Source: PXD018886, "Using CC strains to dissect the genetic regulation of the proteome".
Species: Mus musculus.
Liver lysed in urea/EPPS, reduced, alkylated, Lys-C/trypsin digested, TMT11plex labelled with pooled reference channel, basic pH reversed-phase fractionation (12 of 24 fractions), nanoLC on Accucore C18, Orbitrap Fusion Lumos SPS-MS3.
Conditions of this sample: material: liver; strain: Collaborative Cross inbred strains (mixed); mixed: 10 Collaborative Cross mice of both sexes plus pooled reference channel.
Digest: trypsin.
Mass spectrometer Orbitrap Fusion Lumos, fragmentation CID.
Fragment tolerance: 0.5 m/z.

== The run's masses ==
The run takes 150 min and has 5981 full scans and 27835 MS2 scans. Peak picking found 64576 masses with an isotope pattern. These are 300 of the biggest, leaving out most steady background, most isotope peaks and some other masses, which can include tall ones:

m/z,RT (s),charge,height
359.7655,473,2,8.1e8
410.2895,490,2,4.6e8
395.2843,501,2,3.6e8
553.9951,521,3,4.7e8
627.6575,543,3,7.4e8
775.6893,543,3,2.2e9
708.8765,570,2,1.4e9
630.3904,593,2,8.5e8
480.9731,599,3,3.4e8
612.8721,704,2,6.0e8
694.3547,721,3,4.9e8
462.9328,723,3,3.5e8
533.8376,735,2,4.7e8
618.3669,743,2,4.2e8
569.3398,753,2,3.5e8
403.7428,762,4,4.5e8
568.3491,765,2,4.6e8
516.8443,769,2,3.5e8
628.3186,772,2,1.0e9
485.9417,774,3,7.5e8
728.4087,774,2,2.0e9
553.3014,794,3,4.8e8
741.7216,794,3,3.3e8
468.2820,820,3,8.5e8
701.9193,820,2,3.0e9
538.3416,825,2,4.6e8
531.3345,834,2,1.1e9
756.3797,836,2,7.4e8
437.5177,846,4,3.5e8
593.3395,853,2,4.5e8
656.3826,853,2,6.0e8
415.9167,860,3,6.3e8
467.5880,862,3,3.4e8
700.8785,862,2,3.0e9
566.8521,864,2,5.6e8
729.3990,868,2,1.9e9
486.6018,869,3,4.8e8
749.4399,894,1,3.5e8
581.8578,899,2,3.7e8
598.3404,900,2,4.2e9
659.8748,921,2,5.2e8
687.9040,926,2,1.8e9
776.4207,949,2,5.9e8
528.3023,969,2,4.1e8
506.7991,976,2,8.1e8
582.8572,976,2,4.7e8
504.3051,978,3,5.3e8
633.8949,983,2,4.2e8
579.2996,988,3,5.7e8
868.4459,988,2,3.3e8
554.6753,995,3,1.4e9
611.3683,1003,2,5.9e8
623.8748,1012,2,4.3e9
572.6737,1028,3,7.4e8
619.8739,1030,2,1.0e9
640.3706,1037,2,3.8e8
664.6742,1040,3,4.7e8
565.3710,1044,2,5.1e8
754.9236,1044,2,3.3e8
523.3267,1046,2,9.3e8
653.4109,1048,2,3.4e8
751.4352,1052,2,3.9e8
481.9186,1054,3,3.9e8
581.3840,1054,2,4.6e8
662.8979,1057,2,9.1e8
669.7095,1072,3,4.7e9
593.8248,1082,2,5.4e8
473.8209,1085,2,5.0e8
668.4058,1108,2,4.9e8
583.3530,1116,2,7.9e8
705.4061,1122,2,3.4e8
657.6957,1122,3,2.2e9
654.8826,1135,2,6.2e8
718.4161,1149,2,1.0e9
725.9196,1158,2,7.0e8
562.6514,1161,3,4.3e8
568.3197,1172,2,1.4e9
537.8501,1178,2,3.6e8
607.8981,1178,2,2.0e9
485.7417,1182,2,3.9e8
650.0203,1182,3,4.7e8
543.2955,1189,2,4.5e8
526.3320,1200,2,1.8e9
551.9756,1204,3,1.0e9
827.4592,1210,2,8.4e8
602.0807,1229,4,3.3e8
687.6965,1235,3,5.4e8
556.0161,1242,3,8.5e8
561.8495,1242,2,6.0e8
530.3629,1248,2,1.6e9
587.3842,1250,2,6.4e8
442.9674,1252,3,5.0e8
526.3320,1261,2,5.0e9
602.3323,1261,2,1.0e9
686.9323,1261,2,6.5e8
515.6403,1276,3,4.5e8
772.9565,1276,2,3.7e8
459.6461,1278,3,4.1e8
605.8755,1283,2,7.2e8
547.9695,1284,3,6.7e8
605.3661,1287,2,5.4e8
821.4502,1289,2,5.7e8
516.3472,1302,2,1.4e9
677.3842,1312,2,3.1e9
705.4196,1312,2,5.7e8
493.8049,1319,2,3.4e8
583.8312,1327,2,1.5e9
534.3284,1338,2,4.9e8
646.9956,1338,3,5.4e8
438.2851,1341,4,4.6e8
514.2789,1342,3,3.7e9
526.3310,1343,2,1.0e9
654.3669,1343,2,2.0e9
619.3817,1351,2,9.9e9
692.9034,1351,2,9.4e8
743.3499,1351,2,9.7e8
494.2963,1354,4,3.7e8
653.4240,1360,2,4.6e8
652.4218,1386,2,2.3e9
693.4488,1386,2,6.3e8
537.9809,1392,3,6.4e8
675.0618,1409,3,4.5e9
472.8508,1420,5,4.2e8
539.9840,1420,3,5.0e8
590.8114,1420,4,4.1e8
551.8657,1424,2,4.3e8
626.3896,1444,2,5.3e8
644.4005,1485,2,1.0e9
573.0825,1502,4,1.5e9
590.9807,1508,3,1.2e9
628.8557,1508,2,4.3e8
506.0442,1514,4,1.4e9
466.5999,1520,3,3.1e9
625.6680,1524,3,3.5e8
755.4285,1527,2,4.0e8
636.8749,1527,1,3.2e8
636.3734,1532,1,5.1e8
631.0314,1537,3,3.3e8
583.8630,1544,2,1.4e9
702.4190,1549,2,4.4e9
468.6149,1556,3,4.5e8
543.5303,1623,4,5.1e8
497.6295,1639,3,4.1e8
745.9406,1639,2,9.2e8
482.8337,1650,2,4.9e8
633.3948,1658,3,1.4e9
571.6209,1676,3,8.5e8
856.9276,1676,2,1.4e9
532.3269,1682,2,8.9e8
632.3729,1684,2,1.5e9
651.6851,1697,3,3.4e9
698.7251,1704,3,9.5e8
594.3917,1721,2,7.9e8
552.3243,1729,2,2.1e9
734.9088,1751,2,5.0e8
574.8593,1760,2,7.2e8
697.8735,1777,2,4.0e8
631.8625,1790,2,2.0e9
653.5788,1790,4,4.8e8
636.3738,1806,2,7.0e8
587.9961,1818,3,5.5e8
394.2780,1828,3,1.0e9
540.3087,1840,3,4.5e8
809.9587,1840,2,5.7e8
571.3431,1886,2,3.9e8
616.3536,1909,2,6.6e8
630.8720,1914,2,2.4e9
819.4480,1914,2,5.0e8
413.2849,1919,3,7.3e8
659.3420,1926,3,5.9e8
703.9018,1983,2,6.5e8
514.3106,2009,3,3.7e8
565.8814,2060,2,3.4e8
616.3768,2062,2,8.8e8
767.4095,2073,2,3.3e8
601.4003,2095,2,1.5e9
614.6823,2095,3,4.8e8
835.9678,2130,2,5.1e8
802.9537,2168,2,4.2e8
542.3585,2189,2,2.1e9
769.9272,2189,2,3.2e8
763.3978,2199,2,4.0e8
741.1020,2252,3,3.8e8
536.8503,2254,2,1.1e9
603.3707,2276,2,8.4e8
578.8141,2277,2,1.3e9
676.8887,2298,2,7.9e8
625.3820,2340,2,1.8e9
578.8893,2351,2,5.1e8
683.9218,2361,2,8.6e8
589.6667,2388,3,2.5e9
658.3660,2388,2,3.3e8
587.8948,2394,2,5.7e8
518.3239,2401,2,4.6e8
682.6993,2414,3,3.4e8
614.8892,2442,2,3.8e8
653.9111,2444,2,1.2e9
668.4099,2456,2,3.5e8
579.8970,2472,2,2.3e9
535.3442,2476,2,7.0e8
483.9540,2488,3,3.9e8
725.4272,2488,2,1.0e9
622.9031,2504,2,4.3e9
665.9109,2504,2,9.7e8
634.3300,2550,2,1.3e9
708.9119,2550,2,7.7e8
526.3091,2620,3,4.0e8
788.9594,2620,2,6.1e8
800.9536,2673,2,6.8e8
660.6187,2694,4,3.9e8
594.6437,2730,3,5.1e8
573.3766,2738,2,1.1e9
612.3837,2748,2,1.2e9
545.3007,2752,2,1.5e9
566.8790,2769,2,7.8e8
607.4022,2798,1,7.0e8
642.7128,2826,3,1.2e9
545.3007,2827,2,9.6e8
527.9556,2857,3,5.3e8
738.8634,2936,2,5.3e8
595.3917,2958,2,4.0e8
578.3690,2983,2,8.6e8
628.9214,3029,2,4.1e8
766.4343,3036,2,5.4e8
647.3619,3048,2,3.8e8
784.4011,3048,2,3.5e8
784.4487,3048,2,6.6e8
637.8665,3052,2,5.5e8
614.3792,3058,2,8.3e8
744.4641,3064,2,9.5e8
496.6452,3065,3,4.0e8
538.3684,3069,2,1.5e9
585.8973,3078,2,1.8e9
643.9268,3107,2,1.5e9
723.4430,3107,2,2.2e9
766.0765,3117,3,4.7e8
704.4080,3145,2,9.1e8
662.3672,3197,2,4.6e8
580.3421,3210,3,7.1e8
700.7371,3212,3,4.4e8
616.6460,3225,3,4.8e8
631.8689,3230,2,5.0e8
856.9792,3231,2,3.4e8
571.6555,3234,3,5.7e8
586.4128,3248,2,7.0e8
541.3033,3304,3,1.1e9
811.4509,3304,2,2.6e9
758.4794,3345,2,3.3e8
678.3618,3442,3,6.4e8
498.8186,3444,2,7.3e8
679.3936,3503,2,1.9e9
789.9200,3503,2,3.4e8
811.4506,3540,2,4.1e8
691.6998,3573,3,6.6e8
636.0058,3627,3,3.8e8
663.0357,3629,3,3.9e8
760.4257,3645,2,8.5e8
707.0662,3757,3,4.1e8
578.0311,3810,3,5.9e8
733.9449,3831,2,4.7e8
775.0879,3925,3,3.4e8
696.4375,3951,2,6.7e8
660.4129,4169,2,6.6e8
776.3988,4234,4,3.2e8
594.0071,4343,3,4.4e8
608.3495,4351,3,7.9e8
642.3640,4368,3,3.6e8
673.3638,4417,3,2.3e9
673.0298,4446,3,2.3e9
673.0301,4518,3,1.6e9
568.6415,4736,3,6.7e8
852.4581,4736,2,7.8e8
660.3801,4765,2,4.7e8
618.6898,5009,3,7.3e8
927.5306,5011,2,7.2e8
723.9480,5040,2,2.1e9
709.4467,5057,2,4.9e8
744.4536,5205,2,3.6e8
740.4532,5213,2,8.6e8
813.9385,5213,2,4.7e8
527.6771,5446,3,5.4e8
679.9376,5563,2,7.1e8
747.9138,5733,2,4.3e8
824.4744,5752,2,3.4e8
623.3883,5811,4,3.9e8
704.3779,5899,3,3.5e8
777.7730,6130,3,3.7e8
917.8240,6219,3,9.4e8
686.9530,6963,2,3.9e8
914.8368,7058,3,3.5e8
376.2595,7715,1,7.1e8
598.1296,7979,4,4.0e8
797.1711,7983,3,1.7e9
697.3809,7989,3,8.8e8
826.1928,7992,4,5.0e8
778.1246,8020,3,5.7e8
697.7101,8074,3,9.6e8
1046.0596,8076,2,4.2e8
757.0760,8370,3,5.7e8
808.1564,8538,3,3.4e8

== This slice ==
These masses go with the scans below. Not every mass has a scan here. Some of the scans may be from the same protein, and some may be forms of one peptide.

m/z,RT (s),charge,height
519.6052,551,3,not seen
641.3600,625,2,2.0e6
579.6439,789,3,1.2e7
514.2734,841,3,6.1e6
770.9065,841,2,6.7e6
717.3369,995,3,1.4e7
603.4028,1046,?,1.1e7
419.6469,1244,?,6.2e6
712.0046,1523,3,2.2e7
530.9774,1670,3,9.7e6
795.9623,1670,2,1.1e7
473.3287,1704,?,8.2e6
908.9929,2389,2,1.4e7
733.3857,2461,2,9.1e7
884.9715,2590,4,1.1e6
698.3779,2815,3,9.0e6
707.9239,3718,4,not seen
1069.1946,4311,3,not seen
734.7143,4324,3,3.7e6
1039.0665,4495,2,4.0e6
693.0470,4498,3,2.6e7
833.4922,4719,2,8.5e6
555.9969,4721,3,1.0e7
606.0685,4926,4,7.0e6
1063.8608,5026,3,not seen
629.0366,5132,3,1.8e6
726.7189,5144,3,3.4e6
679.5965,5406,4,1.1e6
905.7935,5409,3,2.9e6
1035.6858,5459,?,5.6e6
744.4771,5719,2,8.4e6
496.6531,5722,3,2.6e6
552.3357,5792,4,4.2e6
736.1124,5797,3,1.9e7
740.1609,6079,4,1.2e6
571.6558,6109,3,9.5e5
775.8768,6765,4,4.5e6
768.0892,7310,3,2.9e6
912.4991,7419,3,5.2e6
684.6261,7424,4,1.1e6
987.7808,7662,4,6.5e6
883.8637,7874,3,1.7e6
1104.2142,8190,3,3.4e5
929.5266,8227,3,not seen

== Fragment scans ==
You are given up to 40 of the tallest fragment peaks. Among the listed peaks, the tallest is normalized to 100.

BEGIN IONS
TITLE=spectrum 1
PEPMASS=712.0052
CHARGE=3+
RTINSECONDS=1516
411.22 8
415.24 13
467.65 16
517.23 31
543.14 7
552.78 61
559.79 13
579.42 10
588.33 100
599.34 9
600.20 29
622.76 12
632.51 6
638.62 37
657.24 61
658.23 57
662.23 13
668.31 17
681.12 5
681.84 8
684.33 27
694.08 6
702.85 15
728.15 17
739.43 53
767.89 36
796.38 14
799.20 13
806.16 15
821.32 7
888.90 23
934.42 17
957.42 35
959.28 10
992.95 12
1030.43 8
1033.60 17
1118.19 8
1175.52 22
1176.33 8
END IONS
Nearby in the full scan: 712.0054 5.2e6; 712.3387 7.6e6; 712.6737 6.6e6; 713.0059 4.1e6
Fragment ions: [(411.22, "b6²⁺"), (415.24, "y4"), (517.23, "b8²⁺"), (543.14, "y5"), (552.78, "b9²⁺"), (579.42, "b10-H2O²⁺"), (588.33, "b10²⁺"), (600.20, "y6"), (657.24, "y7"), (668.31, "b11²⁺"), (728.15, "y8"), (739.43, "b13²⁺"), (767.89, "b14²⁺"), (796.38, "b15²⁺"), (799.20, "y9"), (821.32, "b6"), (888.90, "b17²⁺"), (934.42, "b7"), (957.42, "b18²⁺"), (959.28, "y10"), (992.95, "b19²⁺"), (1030.43, "y11"), (1033.60, "b8"), (1175.52, "b10"), (1176.33, "b10+i")]
Ranked matches:
1) [+229.1629]-DGGQYALVAAC[+57.0215]AAGGQGHAM	0.99

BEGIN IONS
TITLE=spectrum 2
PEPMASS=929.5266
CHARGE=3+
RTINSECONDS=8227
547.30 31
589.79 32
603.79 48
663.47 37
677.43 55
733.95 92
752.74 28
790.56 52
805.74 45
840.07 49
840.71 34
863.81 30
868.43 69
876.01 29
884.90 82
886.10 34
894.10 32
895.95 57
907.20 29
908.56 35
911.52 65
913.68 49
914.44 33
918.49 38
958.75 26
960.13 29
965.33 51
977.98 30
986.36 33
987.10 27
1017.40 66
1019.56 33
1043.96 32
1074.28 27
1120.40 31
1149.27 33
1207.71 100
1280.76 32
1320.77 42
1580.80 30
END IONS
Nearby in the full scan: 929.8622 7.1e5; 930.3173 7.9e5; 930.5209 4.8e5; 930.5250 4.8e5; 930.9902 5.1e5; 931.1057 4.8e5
Fragment ions: [(547.30, "b7²⁺"), (677.43, "b9²⁺"), (733.95, "b10²⁺"), (790.56, "b11²⁺"), (868.43, "b5"), (876.01, "b13-NH3²⁺ or b13-H2O²⁺"), (884.90, "b13²⁺"), (911.52, "y16²⁺"), (960.13, "y17²⁺"), (1019.56, "y9"), (1120.40, "y10"), (1149.27, "y20²⁺"), (1207.71, "y11"), (1320.77, "y12"), (1580.80, "y14")]
Ranked matches:
1) [+229.1629]-FLQLHPQIFLLSTDESTVSLLR	0.90

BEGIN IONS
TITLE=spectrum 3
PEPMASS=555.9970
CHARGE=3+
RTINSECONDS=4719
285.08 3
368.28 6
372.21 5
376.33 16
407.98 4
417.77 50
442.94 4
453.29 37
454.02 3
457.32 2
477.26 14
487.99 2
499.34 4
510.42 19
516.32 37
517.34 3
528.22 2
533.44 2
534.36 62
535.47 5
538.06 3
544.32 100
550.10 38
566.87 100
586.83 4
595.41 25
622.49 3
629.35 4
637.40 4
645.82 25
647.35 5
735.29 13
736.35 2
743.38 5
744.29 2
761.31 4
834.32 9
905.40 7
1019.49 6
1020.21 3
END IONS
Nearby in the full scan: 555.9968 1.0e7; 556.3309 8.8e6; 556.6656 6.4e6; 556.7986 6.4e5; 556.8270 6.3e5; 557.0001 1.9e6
Fragment ions: [(376.33, "y1"), (417.77, "b6²⁺"), (453.29, "b7²⁺"), (477.26, "y2"), (510.42, "b8²⁺"), (516.32, "y3-H2O"), (534.36, "y3"), (535.47, "y3+i"), (550.10, "p-H2O³⁺"), (566.87, "b9²⁺"), (595.41, "b10²⁺"), (629.35, "y4-H2O"), (645.82, "b11²⁺"), (647.35, "y4"), (735.29, "b5"), (736.35, "b5+i"), (743.38, "y5-H2O"), (744.29, "y5-H2O+i"), (761.31, "y5"), (834.32, "b6"), (905.40, "b7"), (1019.49, "b8")]
Ranked matches:
1) [+229.1629]-GGMFLVANLGTK[+229.1629]	0.99

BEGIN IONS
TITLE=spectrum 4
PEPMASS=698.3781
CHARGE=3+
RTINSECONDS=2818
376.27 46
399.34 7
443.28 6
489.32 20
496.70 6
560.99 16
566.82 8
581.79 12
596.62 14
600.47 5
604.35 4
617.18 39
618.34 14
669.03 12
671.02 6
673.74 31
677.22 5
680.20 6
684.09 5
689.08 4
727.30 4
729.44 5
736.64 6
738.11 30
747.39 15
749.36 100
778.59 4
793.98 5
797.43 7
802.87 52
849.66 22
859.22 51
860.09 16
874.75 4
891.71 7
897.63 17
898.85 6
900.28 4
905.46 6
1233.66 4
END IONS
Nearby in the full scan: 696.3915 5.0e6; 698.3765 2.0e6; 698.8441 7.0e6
Fragment ions: [(376.27, "y1"), (489.32, "y2"), (581.79, "b8²⁺"), (617.18, "b9²⁺"), (618.34, "y3"), (673.74, "b10²⁺"), (738.11, "b11²⁺"), (747.39, "y4"), (749.36, "a5"), (793.98, "b12-H2O²⁺"), (802.87, "b12²⁺"), (859.22, "b13²⁺"), (905.46, "b6"), (1233.66, "b9")]
Ranked matches:
1) [+229.1629]-SM[+15.9949]LEAQQEALEELK[+229.1629]	0.90

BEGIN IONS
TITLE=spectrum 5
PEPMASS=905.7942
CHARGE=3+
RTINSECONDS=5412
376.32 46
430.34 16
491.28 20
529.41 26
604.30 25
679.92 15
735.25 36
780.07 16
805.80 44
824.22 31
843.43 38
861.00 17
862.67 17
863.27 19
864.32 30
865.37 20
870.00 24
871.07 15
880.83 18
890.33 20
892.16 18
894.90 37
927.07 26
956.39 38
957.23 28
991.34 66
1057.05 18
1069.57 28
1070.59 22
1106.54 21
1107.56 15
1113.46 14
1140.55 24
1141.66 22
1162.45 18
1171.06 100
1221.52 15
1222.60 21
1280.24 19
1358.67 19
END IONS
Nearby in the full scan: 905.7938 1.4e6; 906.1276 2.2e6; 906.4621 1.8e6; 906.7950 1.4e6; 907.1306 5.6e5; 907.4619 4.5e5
Fragment ions: [(376.32, "y1"), (430.34, "b2"), (491.28, "y2"), (529.41, "b3"), (604.30, "y3"), (679.92, "y9²⁺"), (735.25, "y4"), (805.80, "b12²⁺ or y18³⁺"), (824.22, "y12²⁺"), (843.43, "b5"), (862.67, "b13²⁺"), (864.32, "y5"), (865.37, "y5+i"), (880.83, "y13²⁺"), (956.39, "b6"), (957.23, "b6+i"), (991.34, "b15²⁺"), (1069.57, "b7"), (1070.59, "b7+i"), (1106.54, "y7"), (1107.56, "y7+i"), (1113.46, "b17²⁺"), (1140.55, "b8"), (1141.66, "b8+i"), (1221.52, "y8"), (1358.67, "y9")]
Ranked matches:
1) [+229.1629]-AEVWQLLAGC[+57.0215]HDNQEMLDK[+229.1629]	0.99

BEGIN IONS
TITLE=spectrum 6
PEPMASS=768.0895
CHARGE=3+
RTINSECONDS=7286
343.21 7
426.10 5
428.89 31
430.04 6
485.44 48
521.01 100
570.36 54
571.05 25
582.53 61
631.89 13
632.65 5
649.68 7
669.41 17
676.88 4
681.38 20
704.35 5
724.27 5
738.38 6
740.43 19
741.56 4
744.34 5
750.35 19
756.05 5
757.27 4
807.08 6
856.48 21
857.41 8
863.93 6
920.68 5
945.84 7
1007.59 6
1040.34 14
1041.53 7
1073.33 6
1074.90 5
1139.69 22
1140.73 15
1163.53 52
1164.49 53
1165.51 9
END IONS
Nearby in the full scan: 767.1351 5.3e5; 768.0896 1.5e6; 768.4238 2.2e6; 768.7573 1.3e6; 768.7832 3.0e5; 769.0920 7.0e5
Fragment ions: [(428.89, "b6²⁺"), (485.44, "b7²⁺"), (521.01, "b8²⁺"), (570.36, "b9²⁺"), (582.53, "y10²⁺"), (631.89, "y11²⁺"), (704.35, "y6"), (856.48, "b6 or b14²⁺"), (1139.69, "b9"), (1140.73, "b9+i"), (1163.53, "y10")]
Ranked matches:
1) [+229.1629]-EITGLLLAVPSC[+57.0215]DISLTDR	0.60
2) something unlisted	0.40

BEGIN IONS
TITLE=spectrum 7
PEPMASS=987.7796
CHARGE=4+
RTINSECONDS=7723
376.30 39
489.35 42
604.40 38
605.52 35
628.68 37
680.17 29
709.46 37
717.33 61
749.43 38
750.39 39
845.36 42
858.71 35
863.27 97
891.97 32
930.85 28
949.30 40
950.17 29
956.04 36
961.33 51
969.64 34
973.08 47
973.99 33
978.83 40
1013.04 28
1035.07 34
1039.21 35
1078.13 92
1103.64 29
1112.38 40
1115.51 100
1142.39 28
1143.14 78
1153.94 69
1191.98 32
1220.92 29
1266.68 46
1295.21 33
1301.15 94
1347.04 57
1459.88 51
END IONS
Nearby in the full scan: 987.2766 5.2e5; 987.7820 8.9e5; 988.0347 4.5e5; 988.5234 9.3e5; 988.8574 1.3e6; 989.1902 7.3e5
Fragment ions: none
Ranked matches: no peptide assigned

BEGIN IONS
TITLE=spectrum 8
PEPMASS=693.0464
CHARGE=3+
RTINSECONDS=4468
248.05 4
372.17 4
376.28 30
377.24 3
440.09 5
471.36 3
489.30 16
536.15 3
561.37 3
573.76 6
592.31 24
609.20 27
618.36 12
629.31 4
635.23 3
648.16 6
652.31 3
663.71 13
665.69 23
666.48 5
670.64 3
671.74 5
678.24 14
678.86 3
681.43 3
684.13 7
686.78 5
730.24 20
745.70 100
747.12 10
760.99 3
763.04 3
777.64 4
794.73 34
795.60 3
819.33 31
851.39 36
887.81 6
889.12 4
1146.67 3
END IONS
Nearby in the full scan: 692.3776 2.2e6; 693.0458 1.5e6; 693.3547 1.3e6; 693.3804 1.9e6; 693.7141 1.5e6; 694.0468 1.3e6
Against scan 4, this peptide measures about 16.00 Da lighter. The peaks in common include scan 4's y1, y2, y3 and y4. Moved by the same mass, divided by the ion's charge: that scan's b8²⁺ to 573.76, b9²⁺ to 609.20, b10²⁺ to 665.69, b12²⁺ to 794.73, b13²⁺ to 851.39.
Fragment ions: [(376.28, "y1"), (377.24, "y1+i"), (471.36, "y2-H2O"), (489.30, "y2"), (561.37, "b3"), (573.76, "b8²⁺"), (609.20, "b9²⁺"), (618.36, "y3"), (665.69, "b10²⁺"), (730.24, "b11²⁺ or y4-NH3"), (747.12, "y4"), (794.73, "b12²⁺"), (851.39, "b13²⁺"), (1146.67, "b8")]
Ranked matches:
1) [+229.1629]-SMLEAQQEALEELK[+229.1629]	0.98

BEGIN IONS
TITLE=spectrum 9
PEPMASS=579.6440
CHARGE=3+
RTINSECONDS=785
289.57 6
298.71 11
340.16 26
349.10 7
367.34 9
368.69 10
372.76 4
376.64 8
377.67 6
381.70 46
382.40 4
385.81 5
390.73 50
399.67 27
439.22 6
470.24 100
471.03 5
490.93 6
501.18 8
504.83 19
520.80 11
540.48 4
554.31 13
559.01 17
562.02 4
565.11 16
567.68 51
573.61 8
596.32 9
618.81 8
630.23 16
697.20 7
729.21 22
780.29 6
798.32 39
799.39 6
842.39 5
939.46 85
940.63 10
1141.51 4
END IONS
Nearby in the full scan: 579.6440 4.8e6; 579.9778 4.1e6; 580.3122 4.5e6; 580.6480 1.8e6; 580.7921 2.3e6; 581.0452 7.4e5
Fragment ions: [(298.71, "b3²⁺"), (340.16, "b4-H2O²⁺"), (349.10, "b4²⁺"), (399.67, "b5²⁺"), (439.22, "b6-H2O²⁺"), (470.24, "y7²⁺"), (501.18, "y3"), (504.83, "b7²⁺"), (520.80, "y8²⁺"), (554.31, "b8²⁺"), (573.61, "p-H2O³⁺"), (596.32, "b3"), (618.81, "b9²⁺"), (630.23, "y4"), (697.20, "b4"), (729.21, "y5"), (780.29, "b5-H2O"), (798.32, "b5"), (799.39, "b5+i"), (842.39, "y6"), (939.46, "y7"), (940.63, "y7+i"), (1141.51, "y9")]
Ranked matches:
1) [+229.1629]-HTQTTPLVEYYR	0.99

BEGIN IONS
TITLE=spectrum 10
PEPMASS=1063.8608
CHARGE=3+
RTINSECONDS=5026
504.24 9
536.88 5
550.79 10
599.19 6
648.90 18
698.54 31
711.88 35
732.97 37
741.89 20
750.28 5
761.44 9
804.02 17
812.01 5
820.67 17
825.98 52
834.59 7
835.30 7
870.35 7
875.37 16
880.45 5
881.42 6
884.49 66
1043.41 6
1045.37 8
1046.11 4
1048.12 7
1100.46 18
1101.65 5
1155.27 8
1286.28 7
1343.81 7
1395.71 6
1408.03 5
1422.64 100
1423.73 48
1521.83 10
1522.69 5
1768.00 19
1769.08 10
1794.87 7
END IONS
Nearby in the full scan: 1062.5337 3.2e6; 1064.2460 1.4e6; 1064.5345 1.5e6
Fragment ions: [(504.24, "y2"), (550.79, "b8²⁺"), (648.90, "b10²⁺"), (698.54, "b11²⁺"), (711.88, "y10²⁺"), (732.97, "b12-H2O²⁺"), (741.89, "b12²⁺"), (750.28, "y4"), (761.44, "y11²⁺"), (825.98, "b13-H2O²⁺"), (835.30, "b13²⁺"), (875.37, "b14-H2O²⁺"), (880.45, "b6"), (881.42, "y5"), (884.49, "b14²⁺"), (1045.37, "y16²⁺"), (1100.46, "b8"), (1101.65, "b8+i"), (1155.27, "b19²⁺"), (1286.28, "b21²⁺"), (1343.81, "b22²⁺"), (1408.03, "b23²⁺"), (1422.64, "y10"), (1423.73, "y10+i"), (1521.83, "y11"), (1522.69, "y11+i"), (1768.00, "b14"), (1769.08, "b14+i"), (1794.87, "y13")]
Ranked matches:
1) [+229.1629]-VAVHEDGYPVVSWVPEEGEMMDQK[+229.1629]	0.99

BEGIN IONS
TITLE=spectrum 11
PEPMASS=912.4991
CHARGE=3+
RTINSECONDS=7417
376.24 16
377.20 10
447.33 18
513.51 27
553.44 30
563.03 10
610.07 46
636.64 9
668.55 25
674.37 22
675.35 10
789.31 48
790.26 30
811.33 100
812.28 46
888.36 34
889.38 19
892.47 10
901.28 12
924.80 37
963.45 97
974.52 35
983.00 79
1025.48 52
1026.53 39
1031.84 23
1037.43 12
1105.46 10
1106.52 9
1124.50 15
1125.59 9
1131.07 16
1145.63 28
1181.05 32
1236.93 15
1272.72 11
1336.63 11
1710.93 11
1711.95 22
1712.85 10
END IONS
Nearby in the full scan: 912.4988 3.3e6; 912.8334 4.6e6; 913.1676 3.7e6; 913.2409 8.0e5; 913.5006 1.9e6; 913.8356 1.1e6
Fragment ions: [(376.24, "y1"), (447.33, "y2"), (513.51, "y7²⁺"), (563.03, "y8²⁺"), (610.07, "y14³⁺"), (668.55, "b10²⁺"), (674.37, "y4"), (675.35, "y4+i"), (789.31, "y5"), (790.26, "y5+i"), (811.33, "b5"), (812.28, "b5+i"), (888.36, "y6"), (889.38, "y6+i"), (924.80, "b14²⁺"), (963.45, "y15²⁺"), (1025.48, "y7"), (1026.53, "y7+i"), (1031.84, "b16²⁺"), (1105.46, "b8-H2O"), (1124.50, "y8"), (1125.59, "y8+i"), (1131.07, "y18²⁺"), (1181.05, "b19²⁺"), (1710.93, "b13")]
Ranked matches:
1) [+229.1629]-FVYGDPQSLVEFVHVDNLAK[+229.1629]	0.99

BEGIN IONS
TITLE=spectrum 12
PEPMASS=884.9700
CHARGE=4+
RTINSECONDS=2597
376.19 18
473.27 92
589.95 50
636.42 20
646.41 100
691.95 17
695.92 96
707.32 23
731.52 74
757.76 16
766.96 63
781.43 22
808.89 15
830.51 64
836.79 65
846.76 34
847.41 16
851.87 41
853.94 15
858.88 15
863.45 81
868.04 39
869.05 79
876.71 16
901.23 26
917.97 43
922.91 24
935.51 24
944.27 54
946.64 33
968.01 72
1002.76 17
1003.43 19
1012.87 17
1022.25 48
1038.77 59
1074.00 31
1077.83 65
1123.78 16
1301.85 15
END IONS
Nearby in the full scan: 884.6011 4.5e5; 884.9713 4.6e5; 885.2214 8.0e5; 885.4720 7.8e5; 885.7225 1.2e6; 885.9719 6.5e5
Fragment ions: [(376.19, "y1"), (473.27, "y2"), (589.95, "b7²⁺"), (636.42, "y3"), (646.41, "b8²⁺"), (695.92, "b9²⁺"), (707.32, "y4"), (731.52, "a3 or b10²⁺"), (766.96, "b11²⁺"), (830.51, "b21³⁺"), (846.76, "b12²⁺"), (851.87, "y14²⁺"), (901.23, "b23³⁺"), (917.97, "b14²⁺"), (922.91, "y16²⁺"), (935.51, "y6"), (944.27, "b24³⁺ or b5"), (946.64, "b15²⁺"), (968.01, "b25³⁺"), (1003.43, "y17²⁺"), (1022.25, "b26³⁺"), (1038.77, "y18²⁺ or b17²⁺"), (1074.00, "y19²⁺"), (1123.78, "y20²⁺"), (1301.85, "b22²⁺")]
Ranked matches:
1) [+229.1629]-K[+229.1629]DGGQYALVAAC[+57.0215]AAGGQGHAM[+15.9949]IVEAYPK[+229.1629]	0.99

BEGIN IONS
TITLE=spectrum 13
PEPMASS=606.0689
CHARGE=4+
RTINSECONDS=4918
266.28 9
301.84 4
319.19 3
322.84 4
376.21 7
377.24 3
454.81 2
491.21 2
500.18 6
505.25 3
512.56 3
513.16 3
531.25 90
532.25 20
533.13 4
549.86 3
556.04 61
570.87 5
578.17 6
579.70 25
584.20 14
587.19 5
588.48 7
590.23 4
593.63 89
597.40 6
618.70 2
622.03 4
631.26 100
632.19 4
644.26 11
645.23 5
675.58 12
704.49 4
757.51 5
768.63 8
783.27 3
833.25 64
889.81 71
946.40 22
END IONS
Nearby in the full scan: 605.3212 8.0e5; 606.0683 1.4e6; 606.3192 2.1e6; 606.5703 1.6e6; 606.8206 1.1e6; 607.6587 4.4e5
Fragment ions: [(266.28, "y5²⁺"), (319.19, "y3"), (322.84, "y6²⁺"), (513.16, "y5-H2O"), (531.25, "y5"), (532.25, "y5+i"), (556.04, "b13³⁺"), (584.20, "y11-H2O²⁺"), (593.63, "y11²⁺ or b14³⁺"), (631.26, "b15³⁺"), (644.26, "y6"), (645.23, "y6+i"), (675.58, "b10²⁺"), (757.51, "y7"), (768.63, "b12²⁺"), (833.25, "b13²⁺"), (889.81, "b14²⁺"), (946.40, "b15²⁺")]
Ranked matches:
1) [+229.1629]-LGHSHAFWALGEELLPDSGR	0.90

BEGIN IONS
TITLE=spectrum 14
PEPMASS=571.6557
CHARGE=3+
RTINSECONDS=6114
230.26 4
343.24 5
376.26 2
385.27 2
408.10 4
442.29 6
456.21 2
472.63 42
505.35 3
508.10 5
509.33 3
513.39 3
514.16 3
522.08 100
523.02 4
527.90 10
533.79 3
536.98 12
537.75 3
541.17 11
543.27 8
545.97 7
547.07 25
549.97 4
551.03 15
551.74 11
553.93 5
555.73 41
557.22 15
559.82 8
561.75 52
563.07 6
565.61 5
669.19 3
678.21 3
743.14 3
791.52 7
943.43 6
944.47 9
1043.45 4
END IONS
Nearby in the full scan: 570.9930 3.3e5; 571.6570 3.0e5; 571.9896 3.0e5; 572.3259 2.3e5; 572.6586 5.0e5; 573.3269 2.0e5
Fragment ions: none
Ranked matches: none found

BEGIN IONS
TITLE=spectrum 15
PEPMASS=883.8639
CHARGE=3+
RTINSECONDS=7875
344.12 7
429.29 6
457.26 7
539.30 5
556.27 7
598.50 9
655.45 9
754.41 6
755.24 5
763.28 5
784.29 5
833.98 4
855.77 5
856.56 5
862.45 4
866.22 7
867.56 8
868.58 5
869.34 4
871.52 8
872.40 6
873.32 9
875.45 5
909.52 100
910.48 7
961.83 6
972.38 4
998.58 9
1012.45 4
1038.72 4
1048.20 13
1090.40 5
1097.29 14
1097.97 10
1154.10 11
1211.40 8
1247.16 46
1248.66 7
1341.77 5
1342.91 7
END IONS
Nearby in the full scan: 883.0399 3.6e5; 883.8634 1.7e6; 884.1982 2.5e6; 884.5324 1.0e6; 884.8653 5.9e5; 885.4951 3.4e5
Fragment ions: [(344.12, "b1"), (429.29, "a2"), (457.26, "b2"), (556.27, "b3"), (598.50, "b9²⁺"), (655.45, "b4"), (754.41, "b5"), (784.29, "y5"), (855.77, "y13²⁺"), (871.52, "y6"), (872.40, "y6+i"), (998.58, "y16²⁺"), (1012.45, "b17²⁺"), (1038.72, "y17-H2O²⁺"), (1097.29, "y18²⁺"), (1154.10, "y19²⁺"), (1341.77, "y10")]
Ranked matches:
1) [+229.1629]-NIVVVEGVRIPFLLSGTSYK[+229.1629]	0.99

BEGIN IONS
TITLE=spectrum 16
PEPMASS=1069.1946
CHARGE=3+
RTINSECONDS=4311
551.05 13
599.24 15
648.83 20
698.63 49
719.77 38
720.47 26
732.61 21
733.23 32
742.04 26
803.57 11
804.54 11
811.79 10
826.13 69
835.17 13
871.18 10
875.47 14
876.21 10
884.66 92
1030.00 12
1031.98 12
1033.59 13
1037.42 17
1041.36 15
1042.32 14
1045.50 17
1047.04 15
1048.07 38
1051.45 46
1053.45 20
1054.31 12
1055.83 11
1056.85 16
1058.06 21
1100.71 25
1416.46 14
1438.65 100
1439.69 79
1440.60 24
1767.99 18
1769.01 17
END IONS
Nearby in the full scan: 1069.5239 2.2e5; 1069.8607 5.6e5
Fragment ions: [(551.05, "b8²⁺"), (599.24, "b9²⁺"), (648.83, "b10²⁺"), (698.63, "b11²⁺"), (719.77, "y10²⁺"), (733.23, "b12-H2O²⁺"), (742.04, "b12²⁺"), (826.13, "b13-H2O²⁺"), (835.17, "b13²⁺"), (875.47, "b14-H2O²⁺"), (884.66, "b14²⁺"), (1053.45, "y16²⁺ or b17-H2O²⁺"), (1100.71, "b8"), (1438.65, "y10"), (1439.69, "y10+i"), (1767.99, "b14"), (1769.01, "b14+i")]
Ranked matches:
1) [+229.1629]-VAVHEDGYPVVSWVPEEGEM[+15.9949]MDQK[+229.1629]	0.50
2) [+229.1629]-VAVHEDGYPVVSWVPEEGEMM[+15.9949]DQK[+229.1629]	0.40

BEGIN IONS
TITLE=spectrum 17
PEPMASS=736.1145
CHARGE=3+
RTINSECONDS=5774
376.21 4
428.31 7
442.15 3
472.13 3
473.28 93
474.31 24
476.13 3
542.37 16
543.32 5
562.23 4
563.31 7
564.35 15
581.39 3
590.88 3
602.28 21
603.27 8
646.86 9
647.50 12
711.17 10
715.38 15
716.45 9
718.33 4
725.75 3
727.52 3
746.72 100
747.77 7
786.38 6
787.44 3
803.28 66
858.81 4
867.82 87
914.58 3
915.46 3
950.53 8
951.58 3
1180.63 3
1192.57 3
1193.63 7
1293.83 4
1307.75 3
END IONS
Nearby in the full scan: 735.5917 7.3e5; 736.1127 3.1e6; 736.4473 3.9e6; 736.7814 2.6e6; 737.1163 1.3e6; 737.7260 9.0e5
Fragment ions: [(376.21, "y1"), (428.31, "b2"), (473.28, "y2"), (474.31, "y2+i"), (542.37, "b3"), (543.32, "b3+i"), (581.39, "b9-H2O²⁺"), (602.28, "y3"), (603.27, "y3+i"), (646.86, "b10²⁺"), (711.17, "b11²⁺"), (715.38, "y4"), (716.45, "y4+i"), (718.33, "b5-H2O"), (746.72, "b12²⁺"), (786.38, "y5"), (787.44, "y5+i"), (803.28, "b13²⁺"), (867.82, "b14²⁺"), (914.58, "y6"), (950.53, "b7"), (951.58, "b7+i")]
Ranked matches:
1) [+229.1629]-VVNPPTLTQLQALEPK[+229.1629]	0.99

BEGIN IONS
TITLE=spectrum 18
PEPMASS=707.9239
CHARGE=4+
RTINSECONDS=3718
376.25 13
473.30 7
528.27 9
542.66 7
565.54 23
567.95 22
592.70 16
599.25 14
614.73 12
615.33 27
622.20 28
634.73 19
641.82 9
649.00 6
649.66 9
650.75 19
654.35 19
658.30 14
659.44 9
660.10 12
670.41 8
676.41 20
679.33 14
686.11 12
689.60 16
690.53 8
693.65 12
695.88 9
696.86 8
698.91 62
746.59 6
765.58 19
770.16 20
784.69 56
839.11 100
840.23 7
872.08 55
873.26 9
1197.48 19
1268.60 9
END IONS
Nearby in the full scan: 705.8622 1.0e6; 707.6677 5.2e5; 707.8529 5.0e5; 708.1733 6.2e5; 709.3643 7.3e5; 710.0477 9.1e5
Fragment ions: none
Ranked matches: unknown

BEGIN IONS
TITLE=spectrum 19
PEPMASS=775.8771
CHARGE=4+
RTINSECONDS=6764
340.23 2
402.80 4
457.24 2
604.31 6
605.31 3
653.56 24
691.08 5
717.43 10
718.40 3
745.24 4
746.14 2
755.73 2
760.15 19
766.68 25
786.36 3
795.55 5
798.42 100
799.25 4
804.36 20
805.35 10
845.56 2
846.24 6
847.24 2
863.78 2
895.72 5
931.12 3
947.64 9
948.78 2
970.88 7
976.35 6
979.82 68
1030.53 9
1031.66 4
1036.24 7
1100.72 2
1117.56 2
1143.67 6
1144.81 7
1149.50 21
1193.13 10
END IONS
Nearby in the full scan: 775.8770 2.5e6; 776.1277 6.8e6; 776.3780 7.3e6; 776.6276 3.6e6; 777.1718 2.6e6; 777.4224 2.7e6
Fragment ions: [(457.24, "b2"), (604.31, "b3"), (605.31, "b3+i"), (653.56, "y18³⁺"), (717.43, "b4"), (718.40, "b4+i"), (766.68, "y21³⁺"), (786.36, "b5-H2O"), (804.36, "b5"), (805.35, "b5+i"), (931.12, "y17²⁺"), (979.82, "y18²⁺"), (1030.53, "b7 or b17²⁺"), (1143.67, "b8"), (1149.50, "y21²⁺")]
Ranked matches:
1) [+229.1629]-LNFLSPELPAVAEFSTNETM[+15.9949]GHSADR + a sodium ion in place of a proton (+21.982 Da) (site open)	0.40
2) something unlisted	0.60

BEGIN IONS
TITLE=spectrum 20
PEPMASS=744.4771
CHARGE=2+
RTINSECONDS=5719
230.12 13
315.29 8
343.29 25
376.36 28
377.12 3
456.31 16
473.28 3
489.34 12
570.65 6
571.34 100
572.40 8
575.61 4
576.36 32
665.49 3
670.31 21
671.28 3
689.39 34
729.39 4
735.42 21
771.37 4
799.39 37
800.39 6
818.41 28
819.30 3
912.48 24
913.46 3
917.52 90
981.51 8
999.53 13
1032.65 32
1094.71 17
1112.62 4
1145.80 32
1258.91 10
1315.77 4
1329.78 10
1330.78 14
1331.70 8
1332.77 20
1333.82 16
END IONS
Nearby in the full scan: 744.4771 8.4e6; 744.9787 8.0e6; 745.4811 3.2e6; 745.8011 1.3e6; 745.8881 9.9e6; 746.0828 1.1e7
Fragment ions: [(315.29, "a1"), (343.29, "b1"), (376.36, "y1"), (456.31, "b2"), (489.34, "y2"), (571.34, "b3"), (572.40, "b3+i"), (576.36, "y3"), (670.31, "b4"), (671.28, "b4+i"), (689.39, "y4"), (735.42, "p-H2O²⁺"), (771.37, "a5"), (799.39, "b5"), (818.41, "y5"), (819.30, "y5+i"), (912.48, "b6"), (913.46, "b6+i"), (917.52, "y6"), (981.51, "b7-H2O"), (999.53, "b7"), (1032.65, "y7"), (1094.71, "b8-H2O"), (1112.62, "b8"), (1145.80, "y8")]
Ranked matches:
1) [+229.1629]-LLDVEISIK[+229.1629]	0.99

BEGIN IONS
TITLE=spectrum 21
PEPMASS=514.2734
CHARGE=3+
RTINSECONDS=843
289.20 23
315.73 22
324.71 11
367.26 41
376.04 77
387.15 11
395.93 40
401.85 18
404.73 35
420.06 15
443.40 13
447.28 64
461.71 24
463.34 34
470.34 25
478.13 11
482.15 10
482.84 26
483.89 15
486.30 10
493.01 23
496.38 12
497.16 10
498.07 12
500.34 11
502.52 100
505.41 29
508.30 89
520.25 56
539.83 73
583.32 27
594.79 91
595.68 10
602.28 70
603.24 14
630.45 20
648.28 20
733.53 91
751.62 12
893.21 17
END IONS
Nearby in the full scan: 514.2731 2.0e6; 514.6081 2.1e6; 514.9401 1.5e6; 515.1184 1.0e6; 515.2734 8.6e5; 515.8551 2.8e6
Fragment ions: [(324.71, "y4²⁺"), (367.26, "b4²⁺"), (376.04, "y1"), (404.73, "y5²⁺"), (447.28, "b5²⁺"), (463.34, "y2"), (470.34, "y6²⁺"), (508.30, "p-H2O³⁺"), (520.25, "y3"), (539.83, "b7²⁺"), (583.32, "b8²⁺"), (602.28, "b3"), (603.24, "b3+i"), (648.28, "y4"), (893.21, "b5")]
Ranked matches:
1) [+229.1629]-C[+57.0215]VIMC[+57.0215]QGSK[+229.1629]	0.99

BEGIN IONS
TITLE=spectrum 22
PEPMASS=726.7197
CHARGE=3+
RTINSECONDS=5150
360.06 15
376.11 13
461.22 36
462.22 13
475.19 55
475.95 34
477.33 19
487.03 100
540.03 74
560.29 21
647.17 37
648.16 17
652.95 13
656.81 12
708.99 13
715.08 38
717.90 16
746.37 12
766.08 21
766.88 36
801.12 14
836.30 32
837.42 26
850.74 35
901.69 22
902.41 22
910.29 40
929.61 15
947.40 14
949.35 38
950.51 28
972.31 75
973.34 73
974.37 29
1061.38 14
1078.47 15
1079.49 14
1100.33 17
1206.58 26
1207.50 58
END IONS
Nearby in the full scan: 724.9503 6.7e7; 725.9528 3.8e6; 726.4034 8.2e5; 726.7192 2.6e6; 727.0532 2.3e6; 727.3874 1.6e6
Fragment ions: [(360.06, "y4"), (461.22, "y5"), (462.22, "y5+i"), (487.03, "y10²⁺"), (560.29, "y6"), (647.17, "y7"), (648.16, "y7+i"), (746.37, "y8"), (766.88, "b11²⁺"), (836.30, "b5"), (901.69, "y17²⁺"), (910.29, "b14²⁺"), (929.61, "b15-H2O²⁺"), (949.35, "b6"), (950.51, "b6+i"), (972.31, "y10"), (1078.47, "b7"), (1100.33, "y11"), (1206.58, "b8")]
Ranked matches:
1) [+229.1629]-FVSC[+57.0215]LLEQPEVSVTGAGR	0.99

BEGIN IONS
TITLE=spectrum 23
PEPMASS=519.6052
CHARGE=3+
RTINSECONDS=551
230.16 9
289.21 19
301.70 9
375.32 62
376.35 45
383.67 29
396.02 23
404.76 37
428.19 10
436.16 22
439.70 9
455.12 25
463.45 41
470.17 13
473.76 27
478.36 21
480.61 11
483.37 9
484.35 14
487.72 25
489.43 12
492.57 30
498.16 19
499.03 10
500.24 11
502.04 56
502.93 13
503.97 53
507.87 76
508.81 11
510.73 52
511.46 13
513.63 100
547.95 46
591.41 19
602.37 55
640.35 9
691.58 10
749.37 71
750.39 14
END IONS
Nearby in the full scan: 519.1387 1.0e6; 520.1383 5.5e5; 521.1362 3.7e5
Compared with scan 21, the neutral mass is about 16.00 Da heavier. The peaks in common include scan 21's b3, y2 and y5²⁺. Shifted by that mass, divided by the ion's charge: scan 21's b4²⁺ to 375.32, b5²⁺ to 455.12, b7²⁺ to 547.95, b8²⁺ to 591.41, y6²⁺ to 478.36.
Fragment ions: [(375.32, "b4²⁺"), (404.76, "y5²⁺"), (455.12, "b5²⁺"), (463.45, "y2"), (478.36, "y6²⁺"), (489.43, "b2"), (513.63, "p-H2O³⁺"), (547.95, "b7²⁺"), (591.41, "b8²⁺"), (602.37, "b3"), (749.37, "b4"), (750.39, "b4+i")]
Ranked matches:
1) [+229.1629]-C[+57.0215]VIM[+15.9949]C[+57.0215]QGSK[+229.1629]	0.99

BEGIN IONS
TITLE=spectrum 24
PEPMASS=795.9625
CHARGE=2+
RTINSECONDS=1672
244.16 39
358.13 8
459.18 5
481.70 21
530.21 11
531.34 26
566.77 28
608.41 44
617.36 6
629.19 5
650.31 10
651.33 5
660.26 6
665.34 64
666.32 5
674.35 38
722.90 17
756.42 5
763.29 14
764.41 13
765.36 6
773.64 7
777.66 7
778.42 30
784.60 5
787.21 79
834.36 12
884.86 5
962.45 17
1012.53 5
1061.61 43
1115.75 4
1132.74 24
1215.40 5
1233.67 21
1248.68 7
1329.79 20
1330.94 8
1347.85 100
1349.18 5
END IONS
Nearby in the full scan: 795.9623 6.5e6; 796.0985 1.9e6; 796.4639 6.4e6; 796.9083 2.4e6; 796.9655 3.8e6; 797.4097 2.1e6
Fragment ions: [(244.16, "y2"), (358.13, "y3"), (459.18, "y4"), (481.70, "b7²⁺"), (530.21, "y5"), (531.34, "b8²⁺"), (566.77, "b9²⁺"), (617.36, "b10²⁺"), (629.19, "y6"), (650.31, "b4"), (651.33, "b4+i"), (674.35, "b11²⁺"), (722.90, "b12²⁺"), (763.29, "b5"), (787.21, "p-H2O²⁺"), (834.36, "b6"), (962.45, "b7"), (1061.61, "b8"), (1115.75, "b9-NH3"), (1132.74, "b9"), (1233.67, "b10"), (1329.79, "b11-H2O"), (1330.94, "b11-H2O+i"), (1347.85, "b11")]
Ranked matches:
1) [+229.1629]-GHLIIAQVATNPQ	0.99

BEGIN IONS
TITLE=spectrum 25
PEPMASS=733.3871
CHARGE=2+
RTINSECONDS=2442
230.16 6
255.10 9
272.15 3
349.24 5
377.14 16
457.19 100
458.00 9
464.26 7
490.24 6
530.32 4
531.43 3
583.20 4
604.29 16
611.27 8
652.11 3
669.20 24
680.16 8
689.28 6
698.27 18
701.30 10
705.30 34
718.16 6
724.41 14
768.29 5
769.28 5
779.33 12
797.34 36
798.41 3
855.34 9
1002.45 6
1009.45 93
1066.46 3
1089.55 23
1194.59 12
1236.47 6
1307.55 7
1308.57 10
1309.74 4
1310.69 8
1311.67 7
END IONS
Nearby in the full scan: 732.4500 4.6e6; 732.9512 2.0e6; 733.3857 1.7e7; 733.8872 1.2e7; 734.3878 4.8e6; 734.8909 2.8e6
Fragment ions: [(255.10, "y2-NH3"), (272.15, "y2"), (349.24, "a1"), (377.14, "b1"), (457.19, "y4"), (458.00, "y4+i"), (464.26, "b2"), (583.20, "a3"), (611.27, "b3"), (669.20, "y6"), (680.16, "b4-H2O"), (698.27, "b4"), (724.41, "p-H2O²⁺"), (768.29, "y7"), (769.28, "a5"), (779.33, "b5-H2O"), (797.34, "b5"), (798.41, "b5+i"), (855.34, "y8"), (1002.45, "y9"), (1009.45, "b7"), (1066.46, "b8"), (1089.55, "y10"), (1194.59, "b9")]
Ranked matches:
1) [+229.1629]-FSFSVPDGQPR	0.99

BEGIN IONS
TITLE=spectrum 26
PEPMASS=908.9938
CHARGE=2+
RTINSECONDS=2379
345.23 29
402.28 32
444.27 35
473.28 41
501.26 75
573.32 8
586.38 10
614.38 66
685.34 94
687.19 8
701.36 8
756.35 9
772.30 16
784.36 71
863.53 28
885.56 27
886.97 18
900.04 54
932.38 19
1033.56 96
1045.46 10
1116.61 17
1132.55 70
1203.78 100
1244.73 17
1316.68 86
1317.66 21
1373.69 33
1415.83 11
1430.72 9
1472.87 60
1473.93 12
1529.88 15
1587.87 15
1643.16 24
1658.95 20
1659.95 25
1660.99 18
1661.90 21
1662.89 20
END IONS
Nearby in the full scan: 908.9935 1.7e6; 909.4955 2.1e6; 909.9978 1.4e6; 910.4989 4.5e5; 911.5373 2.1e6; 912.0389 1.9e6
Fragment ions: [(345.23, "b1"), (402.28, "b2"), (444.27, "y4"), (473.28, "a3"), (501.26, "b3"), (573.32, "y5"), (586.38, "a4"), (614.38, "b4"), (685.34, "b5"), (687.19, "b11²⁺"), (701.36, "y6"), (772.30, "y7"), (784.36, "b6"), (885.56, "b7"), (900.04, "p-H2O²⁺"), (932.38, "y8"), (1033.56, "y9"), (1045.46, "b8"), (1116.61, "b9"), (1132.55, "y10"), (1203.78, "y11"), (1244.73, "b10"), (1316.68, "y12"), (1317.66, "y12+i"), (1373.69, "b11"), (1415.83, "y13"), (1430.72, "b12"), (1472.87, "y14"), (1473.93, "y14+i"), (1529.88, "b13")]
Ranked matches:
1) [+229.1629]-DGVLAVTC[+57.0215]AQEGVIR	0.99

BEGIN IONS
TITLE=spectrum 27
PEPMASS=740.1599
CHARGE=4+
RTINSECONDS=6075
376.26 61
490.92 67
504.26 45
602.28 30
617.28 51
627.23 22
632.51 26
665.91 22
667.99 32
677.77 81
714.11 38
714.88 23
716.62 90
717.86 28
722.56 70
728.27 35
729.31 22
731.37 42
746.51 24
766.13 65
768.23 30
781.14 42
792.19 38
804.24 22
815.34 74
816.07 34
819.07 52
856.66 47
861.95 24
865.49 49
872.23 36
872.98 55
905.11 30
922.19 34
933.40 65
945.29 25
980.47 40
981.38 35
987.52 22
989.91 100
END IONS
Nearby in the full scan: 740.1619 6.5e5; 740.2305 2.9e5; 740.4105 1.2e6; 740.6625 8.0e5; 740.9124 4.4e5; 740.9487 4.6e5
Fragment ions: [(376.26, "y1"), (504.26, "y2"), (617.28, "y3"), (665.91, "y9²⁺"), (766.13, "y11²⁺"), (768.23, "y4"), (815.34, "y12²⁺"), (865.49, "y13²⁺"), (922.19, "b15²⁺"), (987.52, "y15²⁺")]
Ranked matches:
1) [+229.1629]-LIEESAIDEVVVTNTIPHEIQK[+229.1629] with a sodium ion in place of a proton (+21.982 Da) (unlocalised)	0.60
2) [+229.1629]-SC[+57.0215]IC[+57.0215]ATLNK[+229.1629]TMTMIQELQK[+229.1629]	0.30

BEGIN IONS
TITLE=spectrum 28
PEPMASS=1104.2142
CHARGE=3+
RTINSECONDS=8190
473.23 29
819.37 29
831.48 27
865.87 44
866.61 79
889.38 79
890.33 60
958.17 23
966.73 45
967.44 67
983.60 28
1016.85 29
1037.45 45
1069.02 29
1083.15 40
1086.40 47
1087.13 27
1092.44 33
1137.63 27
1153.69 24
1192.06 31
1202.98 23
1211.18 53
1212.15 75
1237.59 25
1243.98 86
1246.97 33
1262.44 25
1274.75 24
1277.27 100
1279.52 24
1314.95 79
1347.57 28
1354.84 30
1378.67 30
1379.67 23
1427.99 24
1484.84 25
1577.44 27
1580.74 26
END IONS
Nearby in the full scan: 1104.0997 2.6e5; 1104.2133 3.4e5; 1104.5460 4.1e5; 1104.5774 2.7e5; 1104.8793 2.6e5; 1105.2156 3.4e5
Fragment ions: [(819.37, "b5"), (831.48, "y22³⁺"), (865.87, "y15²⁺"), (889.38, "y8"), (958.17, "y17-H2O²⁺"), (967.44, "y17²⁺"), (983.60, "b15²⁺"), (1037.45, "b7"), (1137.63, "y20²⁺"), (1211.18, "y21²⁺"), (1237.59, "y22-H2O²⁺"), (1246.97, "y22²⁺"), (1262.44, "b20²⁺"), (1347.57, "b22²⁺"), (1378.67, "b10"), (1379.67, "b10+i"), (1427.99, "y25²⁺"), (1580.74, "b12")]
Ranked matches:
1) [+229.1629]-NLFSQAFPEDSDNRDVIEDTLGC[+57.0215]LLGR	0.90

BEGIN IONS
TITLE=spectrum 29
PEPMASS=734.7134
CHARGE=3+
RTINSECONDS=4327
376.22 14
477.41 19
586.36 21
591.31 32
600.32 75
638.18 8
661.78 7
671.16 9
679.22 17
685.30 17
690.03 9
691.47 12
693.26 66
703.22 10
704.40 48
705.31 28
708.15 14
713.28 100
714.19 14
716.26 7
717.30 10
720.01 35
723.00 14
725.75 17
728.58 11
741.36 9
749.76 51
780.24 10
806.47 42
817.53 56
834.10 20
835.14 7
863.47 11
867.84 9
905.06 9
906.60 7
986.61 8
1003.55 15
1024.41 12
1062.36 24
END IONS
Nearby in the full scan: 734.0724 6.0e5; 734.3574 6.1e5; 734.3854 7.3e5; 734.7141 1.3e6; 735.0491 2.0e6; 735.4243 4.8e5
Fragment ions: [(376.22, "y1"), (477.41, "y2"), (591.31, "y3"), (600.32, "b8²⁺"), (685.30, "y9²⁺"), (693.26, "b9²⁺"), (704.40, "y4"), (749.76, "b10²⁺ or y10²⁺"), (806.47, "b11²⁺"), (817.53, "y5"), (863.47, "b12²⁺"), (905.06, "b13-H2O²⁺"), (986.61, "y6-NH3"), (1003.55, "y6"), (1062.36, "b7")]
Ranked matches:
1) [+229.1629]-C[+57.0215]EADELDHWLLNTK[+229.1629]	0.99

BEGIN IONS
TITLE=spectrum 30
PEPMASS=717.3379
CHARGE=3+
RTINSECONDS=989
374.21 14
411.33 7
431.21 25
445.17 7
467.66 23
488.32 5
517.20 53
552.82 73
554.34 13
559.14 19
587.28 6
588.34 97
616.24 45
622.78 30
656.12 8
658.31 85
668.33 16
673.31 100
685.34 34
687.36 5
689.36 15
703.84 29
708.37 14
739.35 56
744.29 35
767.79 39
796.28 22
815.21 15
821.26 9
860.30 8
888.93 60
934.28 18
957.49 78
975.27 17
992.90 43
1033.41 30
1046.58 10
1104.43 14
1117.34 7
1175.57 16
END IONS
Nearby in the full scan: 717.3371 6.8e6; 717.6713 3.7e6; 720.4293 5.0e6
Relative to scan 1, this peptide measures about 16.00 Da heavier. Recurring here: scan 1's b10²⁺, b11²⁺, b13²⁺, b14²⁺, b15²⁺, b17²⁺, b18²⁺ and b19²⁺. Shifted by that mass: scan 1's y6 to 616.24, y7 to 673.31, y8 to 744.29, y9 to 815.21, y10 to 975.27.
Fragment ions: [(374.21, "y3 or a2"), (411.33, "b6²⁺"), (431.21, "y4 or a3"), (467.66, "b7²⁺"), (488.32, "y10²⁺"), (559.14, "y5 or y12²⁺"), (587.28, "b4"), (588.34, "b10²⁺"), (616.24, "y6"), (668.33, "b11²⁺"), (673.31, "y7"), (703.84, "b12²⁺"), (739.35, "b13²⁺"), (744.29, "y8"), (767.79, "b14²⁺"), (796.28, "b15²⁺"), (815.21, "y9"), (821.26, "b6"), (860.30, "b16²⁺"), (888.93, "b17²⁺"), (934.28, "b7"), (957.49, "b18²⁺"), (975.27, "y10"), (992.90, "b19²⁺"), (1033.41, "b8"), (1046.58, "y11"), (1104.43, "b9"), (1117.34, "y12"), (1175.57, "b10")]
Ranked matches:
1) [+229.1629]-DGGQYALVAAC[+57.0215]AAGGQGHAM[+15.9949]	0.99

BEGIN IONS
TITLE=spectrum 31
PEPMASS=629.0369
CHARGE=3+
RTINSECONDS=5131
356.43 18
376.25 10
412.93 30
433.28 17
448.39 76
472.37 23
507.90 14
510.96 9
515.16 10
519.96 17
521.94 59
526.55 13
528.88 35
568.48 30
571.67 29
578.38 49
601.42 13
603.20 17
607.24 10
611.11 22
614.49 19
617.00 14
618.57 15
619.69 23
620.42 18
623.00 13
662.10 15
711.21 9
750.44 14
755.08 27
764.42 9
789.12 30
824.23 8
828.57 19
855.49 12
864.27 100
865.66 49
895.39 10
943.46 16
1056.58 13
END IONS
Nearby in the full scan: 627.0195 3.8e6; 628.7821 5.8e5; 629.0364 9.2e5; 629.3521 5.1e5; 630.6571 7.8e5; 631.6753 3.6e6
Fragment ions: [(376.25, "y1"), (412.93, "y9³⁺"), (433.28, "y2 or y6²⁺"), (510.96, "b7²⁺"), (568.48, "b8²⁺"), (603.20, "y4"), (618.57, "y9²⁺"), (623.00, "p-H2O³⁺"), (711.21, "y11²⁺"), (750.44, "y5"), (755.08, "y12²⁺"), (864.27, "b6"), (865.66, "y6")]
Ranked matches:
1) [+229.1629]-FSVSTLRDFGLGK[+229.1629]	0.99

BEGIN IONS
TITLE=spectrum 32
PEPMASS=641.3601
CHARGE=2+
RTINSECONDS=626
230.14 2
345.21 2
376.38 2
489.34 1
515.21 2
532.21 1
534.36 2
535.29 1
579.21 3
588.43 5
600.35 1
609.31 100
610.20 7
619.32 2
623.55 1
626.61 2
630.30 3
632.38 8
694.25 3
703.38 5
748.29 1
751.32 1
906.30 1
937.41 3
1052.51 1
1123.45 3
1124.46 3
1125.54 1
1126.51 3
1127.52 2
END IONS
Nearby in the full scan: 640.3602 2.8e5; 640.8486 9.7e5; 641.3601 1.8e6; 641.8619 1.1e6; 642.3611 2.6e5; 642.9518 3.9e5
Fragment ions: [(376.38, "y1"), (489.34, "y2"), (579.21, "b3"), (588.43, "y3"), (632.38, "p-H2O²⁺"), (694.25, "b4"), (703.38, "y4")]
Ranked matches:
1) [+229.1629]-SM[+15.9949]DDVIK[+229.1629]	0.90

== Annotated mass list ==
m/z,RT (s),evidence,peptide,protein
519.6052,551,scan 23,[+229.1629]-C[+57.0215]VIM[+15.9949]C[+57.0215]QGSK[+229.1629],Snrnp200
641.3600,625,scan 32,[+229.1629]-SM[+15.9949]DDVIK[+229.1629],Aldh1a7
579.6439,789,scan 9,[+229.1629]-HTQTTPLVEYYR,Ak2
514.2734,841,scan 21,[+229.1629]-C[+57.0215]VIMC[+57.0215]QGSK[+229.1629],Snrnp200
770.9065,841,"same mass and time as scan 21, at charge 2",[+229.1629]-C[+57.0215]VIMC[+57.0215]QGSK[+229.1629],Snrnp200
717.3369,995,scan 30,[+229.1629]-DGGQYALVAAC[+57.0215]AAGGQGHAM[+15.9949],Hadhb
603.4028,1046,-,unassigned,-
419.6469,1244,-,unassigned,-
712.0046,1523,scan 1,[+229.1629]-DGGQYALVAAC[+57.0215]AAGGQGHAM,Hadhb
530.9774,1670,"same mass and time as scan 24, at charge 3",[+229.1629]-GHLIIAQVATNPQ,Btd
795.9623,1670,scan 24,[+229.1629]-GHLIIAQVATNPQ,Btd
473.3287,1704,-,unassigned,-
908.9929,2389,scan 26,[+229.1629]-DGVLAVTC[+57.0215]AQEGVIR,Acot8
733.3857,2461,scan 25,[+229.1629]-FSFSVPDGQPR,Cyp2d26
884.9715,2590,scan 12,[+229.1629]-K[+229.1629]DGGQYALVAAC[+57.0215]AAGGQGHAM[+15.9949]IVEAYPK[+229.1629],Hadhb
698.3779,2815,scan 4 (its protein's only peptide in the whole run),[+229.1629]-SM[+15.9949]LEAQQEALEELK[+229.1629],Mrpl40 (rests on one peptide)
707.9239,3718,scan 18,unassigned,-
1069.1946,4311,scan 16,[+229.1629]-VAVHEDGYPVVSWVPEEGEM[+15.9949]MDQK[+229.1629] (site uncertain),Slc6a12
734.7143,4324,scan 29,[+229.1629]-C[+57.0215]EADELDHWLLNTK[+229.1629],Syne1
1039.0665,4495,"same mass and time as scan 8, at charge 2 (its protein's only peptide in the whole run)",[+229.1629]-SMLEAQQEALEELK[+229.1629],Mrpl40 (rests on one peptide)
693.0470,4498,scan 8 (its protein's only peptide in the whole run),[+229.1629]-SMLEAQQEALEELK[+229.1629],Mrpl40 (rests on one peptide)
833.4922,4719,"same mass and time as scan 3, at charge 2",[+229.1629]-GGMFLVANLGTK[+229.1629],Btd
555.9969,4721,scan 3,[+229.1629]-GGMFLVANLGTK[+229.1629],Btd
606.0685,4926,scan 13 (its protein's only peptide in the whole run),[+229.1629]-LGHSHAFWALGEELLPDSGR,Irf3 (rests on one peptide)
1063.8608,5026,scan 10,[+229.1629]-VAVHEDGYPVVSWVPEEGEMMDQK[+229.1629],Slc6a12
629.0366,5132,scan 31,[+229.1629]-FSVSTLRDFGLGK[+229.1629],Cyp2d26
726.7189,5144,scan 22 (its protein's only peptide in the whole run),[+229.1629]-FVSC[+57.0215]LLEQPEVSVTGAGR,Rab3gap1 (rests on one peptide)
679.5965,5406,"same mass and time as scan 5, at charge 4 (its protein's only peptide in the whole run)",[+229.1629]-AEVWQLLAGC[+57.0215]HDNQEMLDK[+229.1629],Rabgap1l (rests on one peptide)
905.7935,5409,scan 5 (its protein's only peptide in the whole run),[+229.1629]-AEVWQLLAGC[+57.0215]HDNQEMLDK[+229.1629],Rabgap1l (rests on one peptide)
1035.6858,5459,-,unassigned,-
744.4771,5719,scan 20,[+229.1629]-LLDVEISIK[+229.1629],Aldh1a7
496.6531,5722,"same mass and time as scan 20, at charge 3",[+229.1629]-LLDVEISIK[+229.1629],Aldh1a7
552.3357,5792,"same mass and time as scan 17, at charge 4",[+229.1629]-VVNPPTLTQLQALEPK[+229.1629],Acot8
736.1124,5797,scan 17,[+229.1629]-VVNPPTLTQLQALEPK[+229.1629],Acot8
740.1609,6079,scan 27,"[+229.1629]-LIEESAIDEVVVTNTIPHEIQK[+229.1629] and a sodium ion in place of a proton (+21.982 Da), position not fixed by the fragments (uncertain)","Prpsap2, if the peptide is right"
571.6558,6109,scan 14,unassigned,-
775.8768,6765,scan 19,"[+229.1629]-LNFLSPELPAVAEFSTNETM[+15.9949]GHSADR, carrying a sodium ion in place of a proton (+21.982 Da) at an undetermined site (only a guess)","Hadhb, if the peptide is right"
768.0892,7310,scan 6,[+229.1629]-EITGLLLAVPSC[+57.0215]DISLTDR (uncertain),"Kank2, if the peptide is right"
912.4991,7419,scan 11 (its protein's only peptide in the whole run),[+229.1629]-FVYGDPQSLVEFVHVDNLAK[+229.1629],Sdr42e1 (rests on one peptide)
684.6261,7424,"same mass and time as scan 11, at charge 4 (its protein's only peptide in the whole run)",[+229.1629]-FVYGDPQSLVEFVHVDNLAK[+229.1629],Sdr42e1 (rests on one peptide)
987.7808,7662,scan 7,unassigned,-
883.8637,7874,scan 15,[+229.1629]-NIVVVEGVRIPFLLSGTSYK[+229.1629],Hadhb
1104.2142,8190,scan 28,[+229.1629]-NLFSQAFPEDSDNRDVIEDTLGC[+57.0215]LLGR,Syne1
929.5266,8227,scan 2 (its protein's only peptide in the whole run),[+229.1629]-FLQLHPQIFLLSTDESTVSLLR,Usp40 (rests on one peptide)

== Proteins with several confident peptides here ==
- Scans 1, 12, 15 and 30: 3 peptides of Trifunctional enzyme subunit beta, mitochondrial (Hadhb, Q99JY0). These scans cover residues 54-73 and 448-475 of its 475 residues. Scan 19 may belong here too.
- Scans 3 and 24: 2 peptides of Biotinidase (Btd, Q8CIF4). These scans cover residues 142-153 and 307-319 of its 520 residues.
- Scans 17 and 26: 2 peptides of Acyl-coenzyme A thioesterase 8 (Acot8, P58137). These scans cover residues 190-205 and 296-310 of its 320 residues.
- Scans 20 and 32: 2 peptides of Aldehyde dehydrogenase, cytosolic 1 (Aldh1a7, O35945). These scans cover residues 120-128 and 413-419 of its 501 residues.
- Scans 25 and 31: 2 peptides of Cytochrome P450 2D26 (Cyp2d26, Q8CIM7). These scans cover residues 137-149 and 467-477 of its 500 residues.
- Scans 28 and 29: 2 peptides of Nesprin-1 (Syne1, Q6ZWR6). These scans cover residues 6099-6112 and 6441-6467 of its 8799 residues.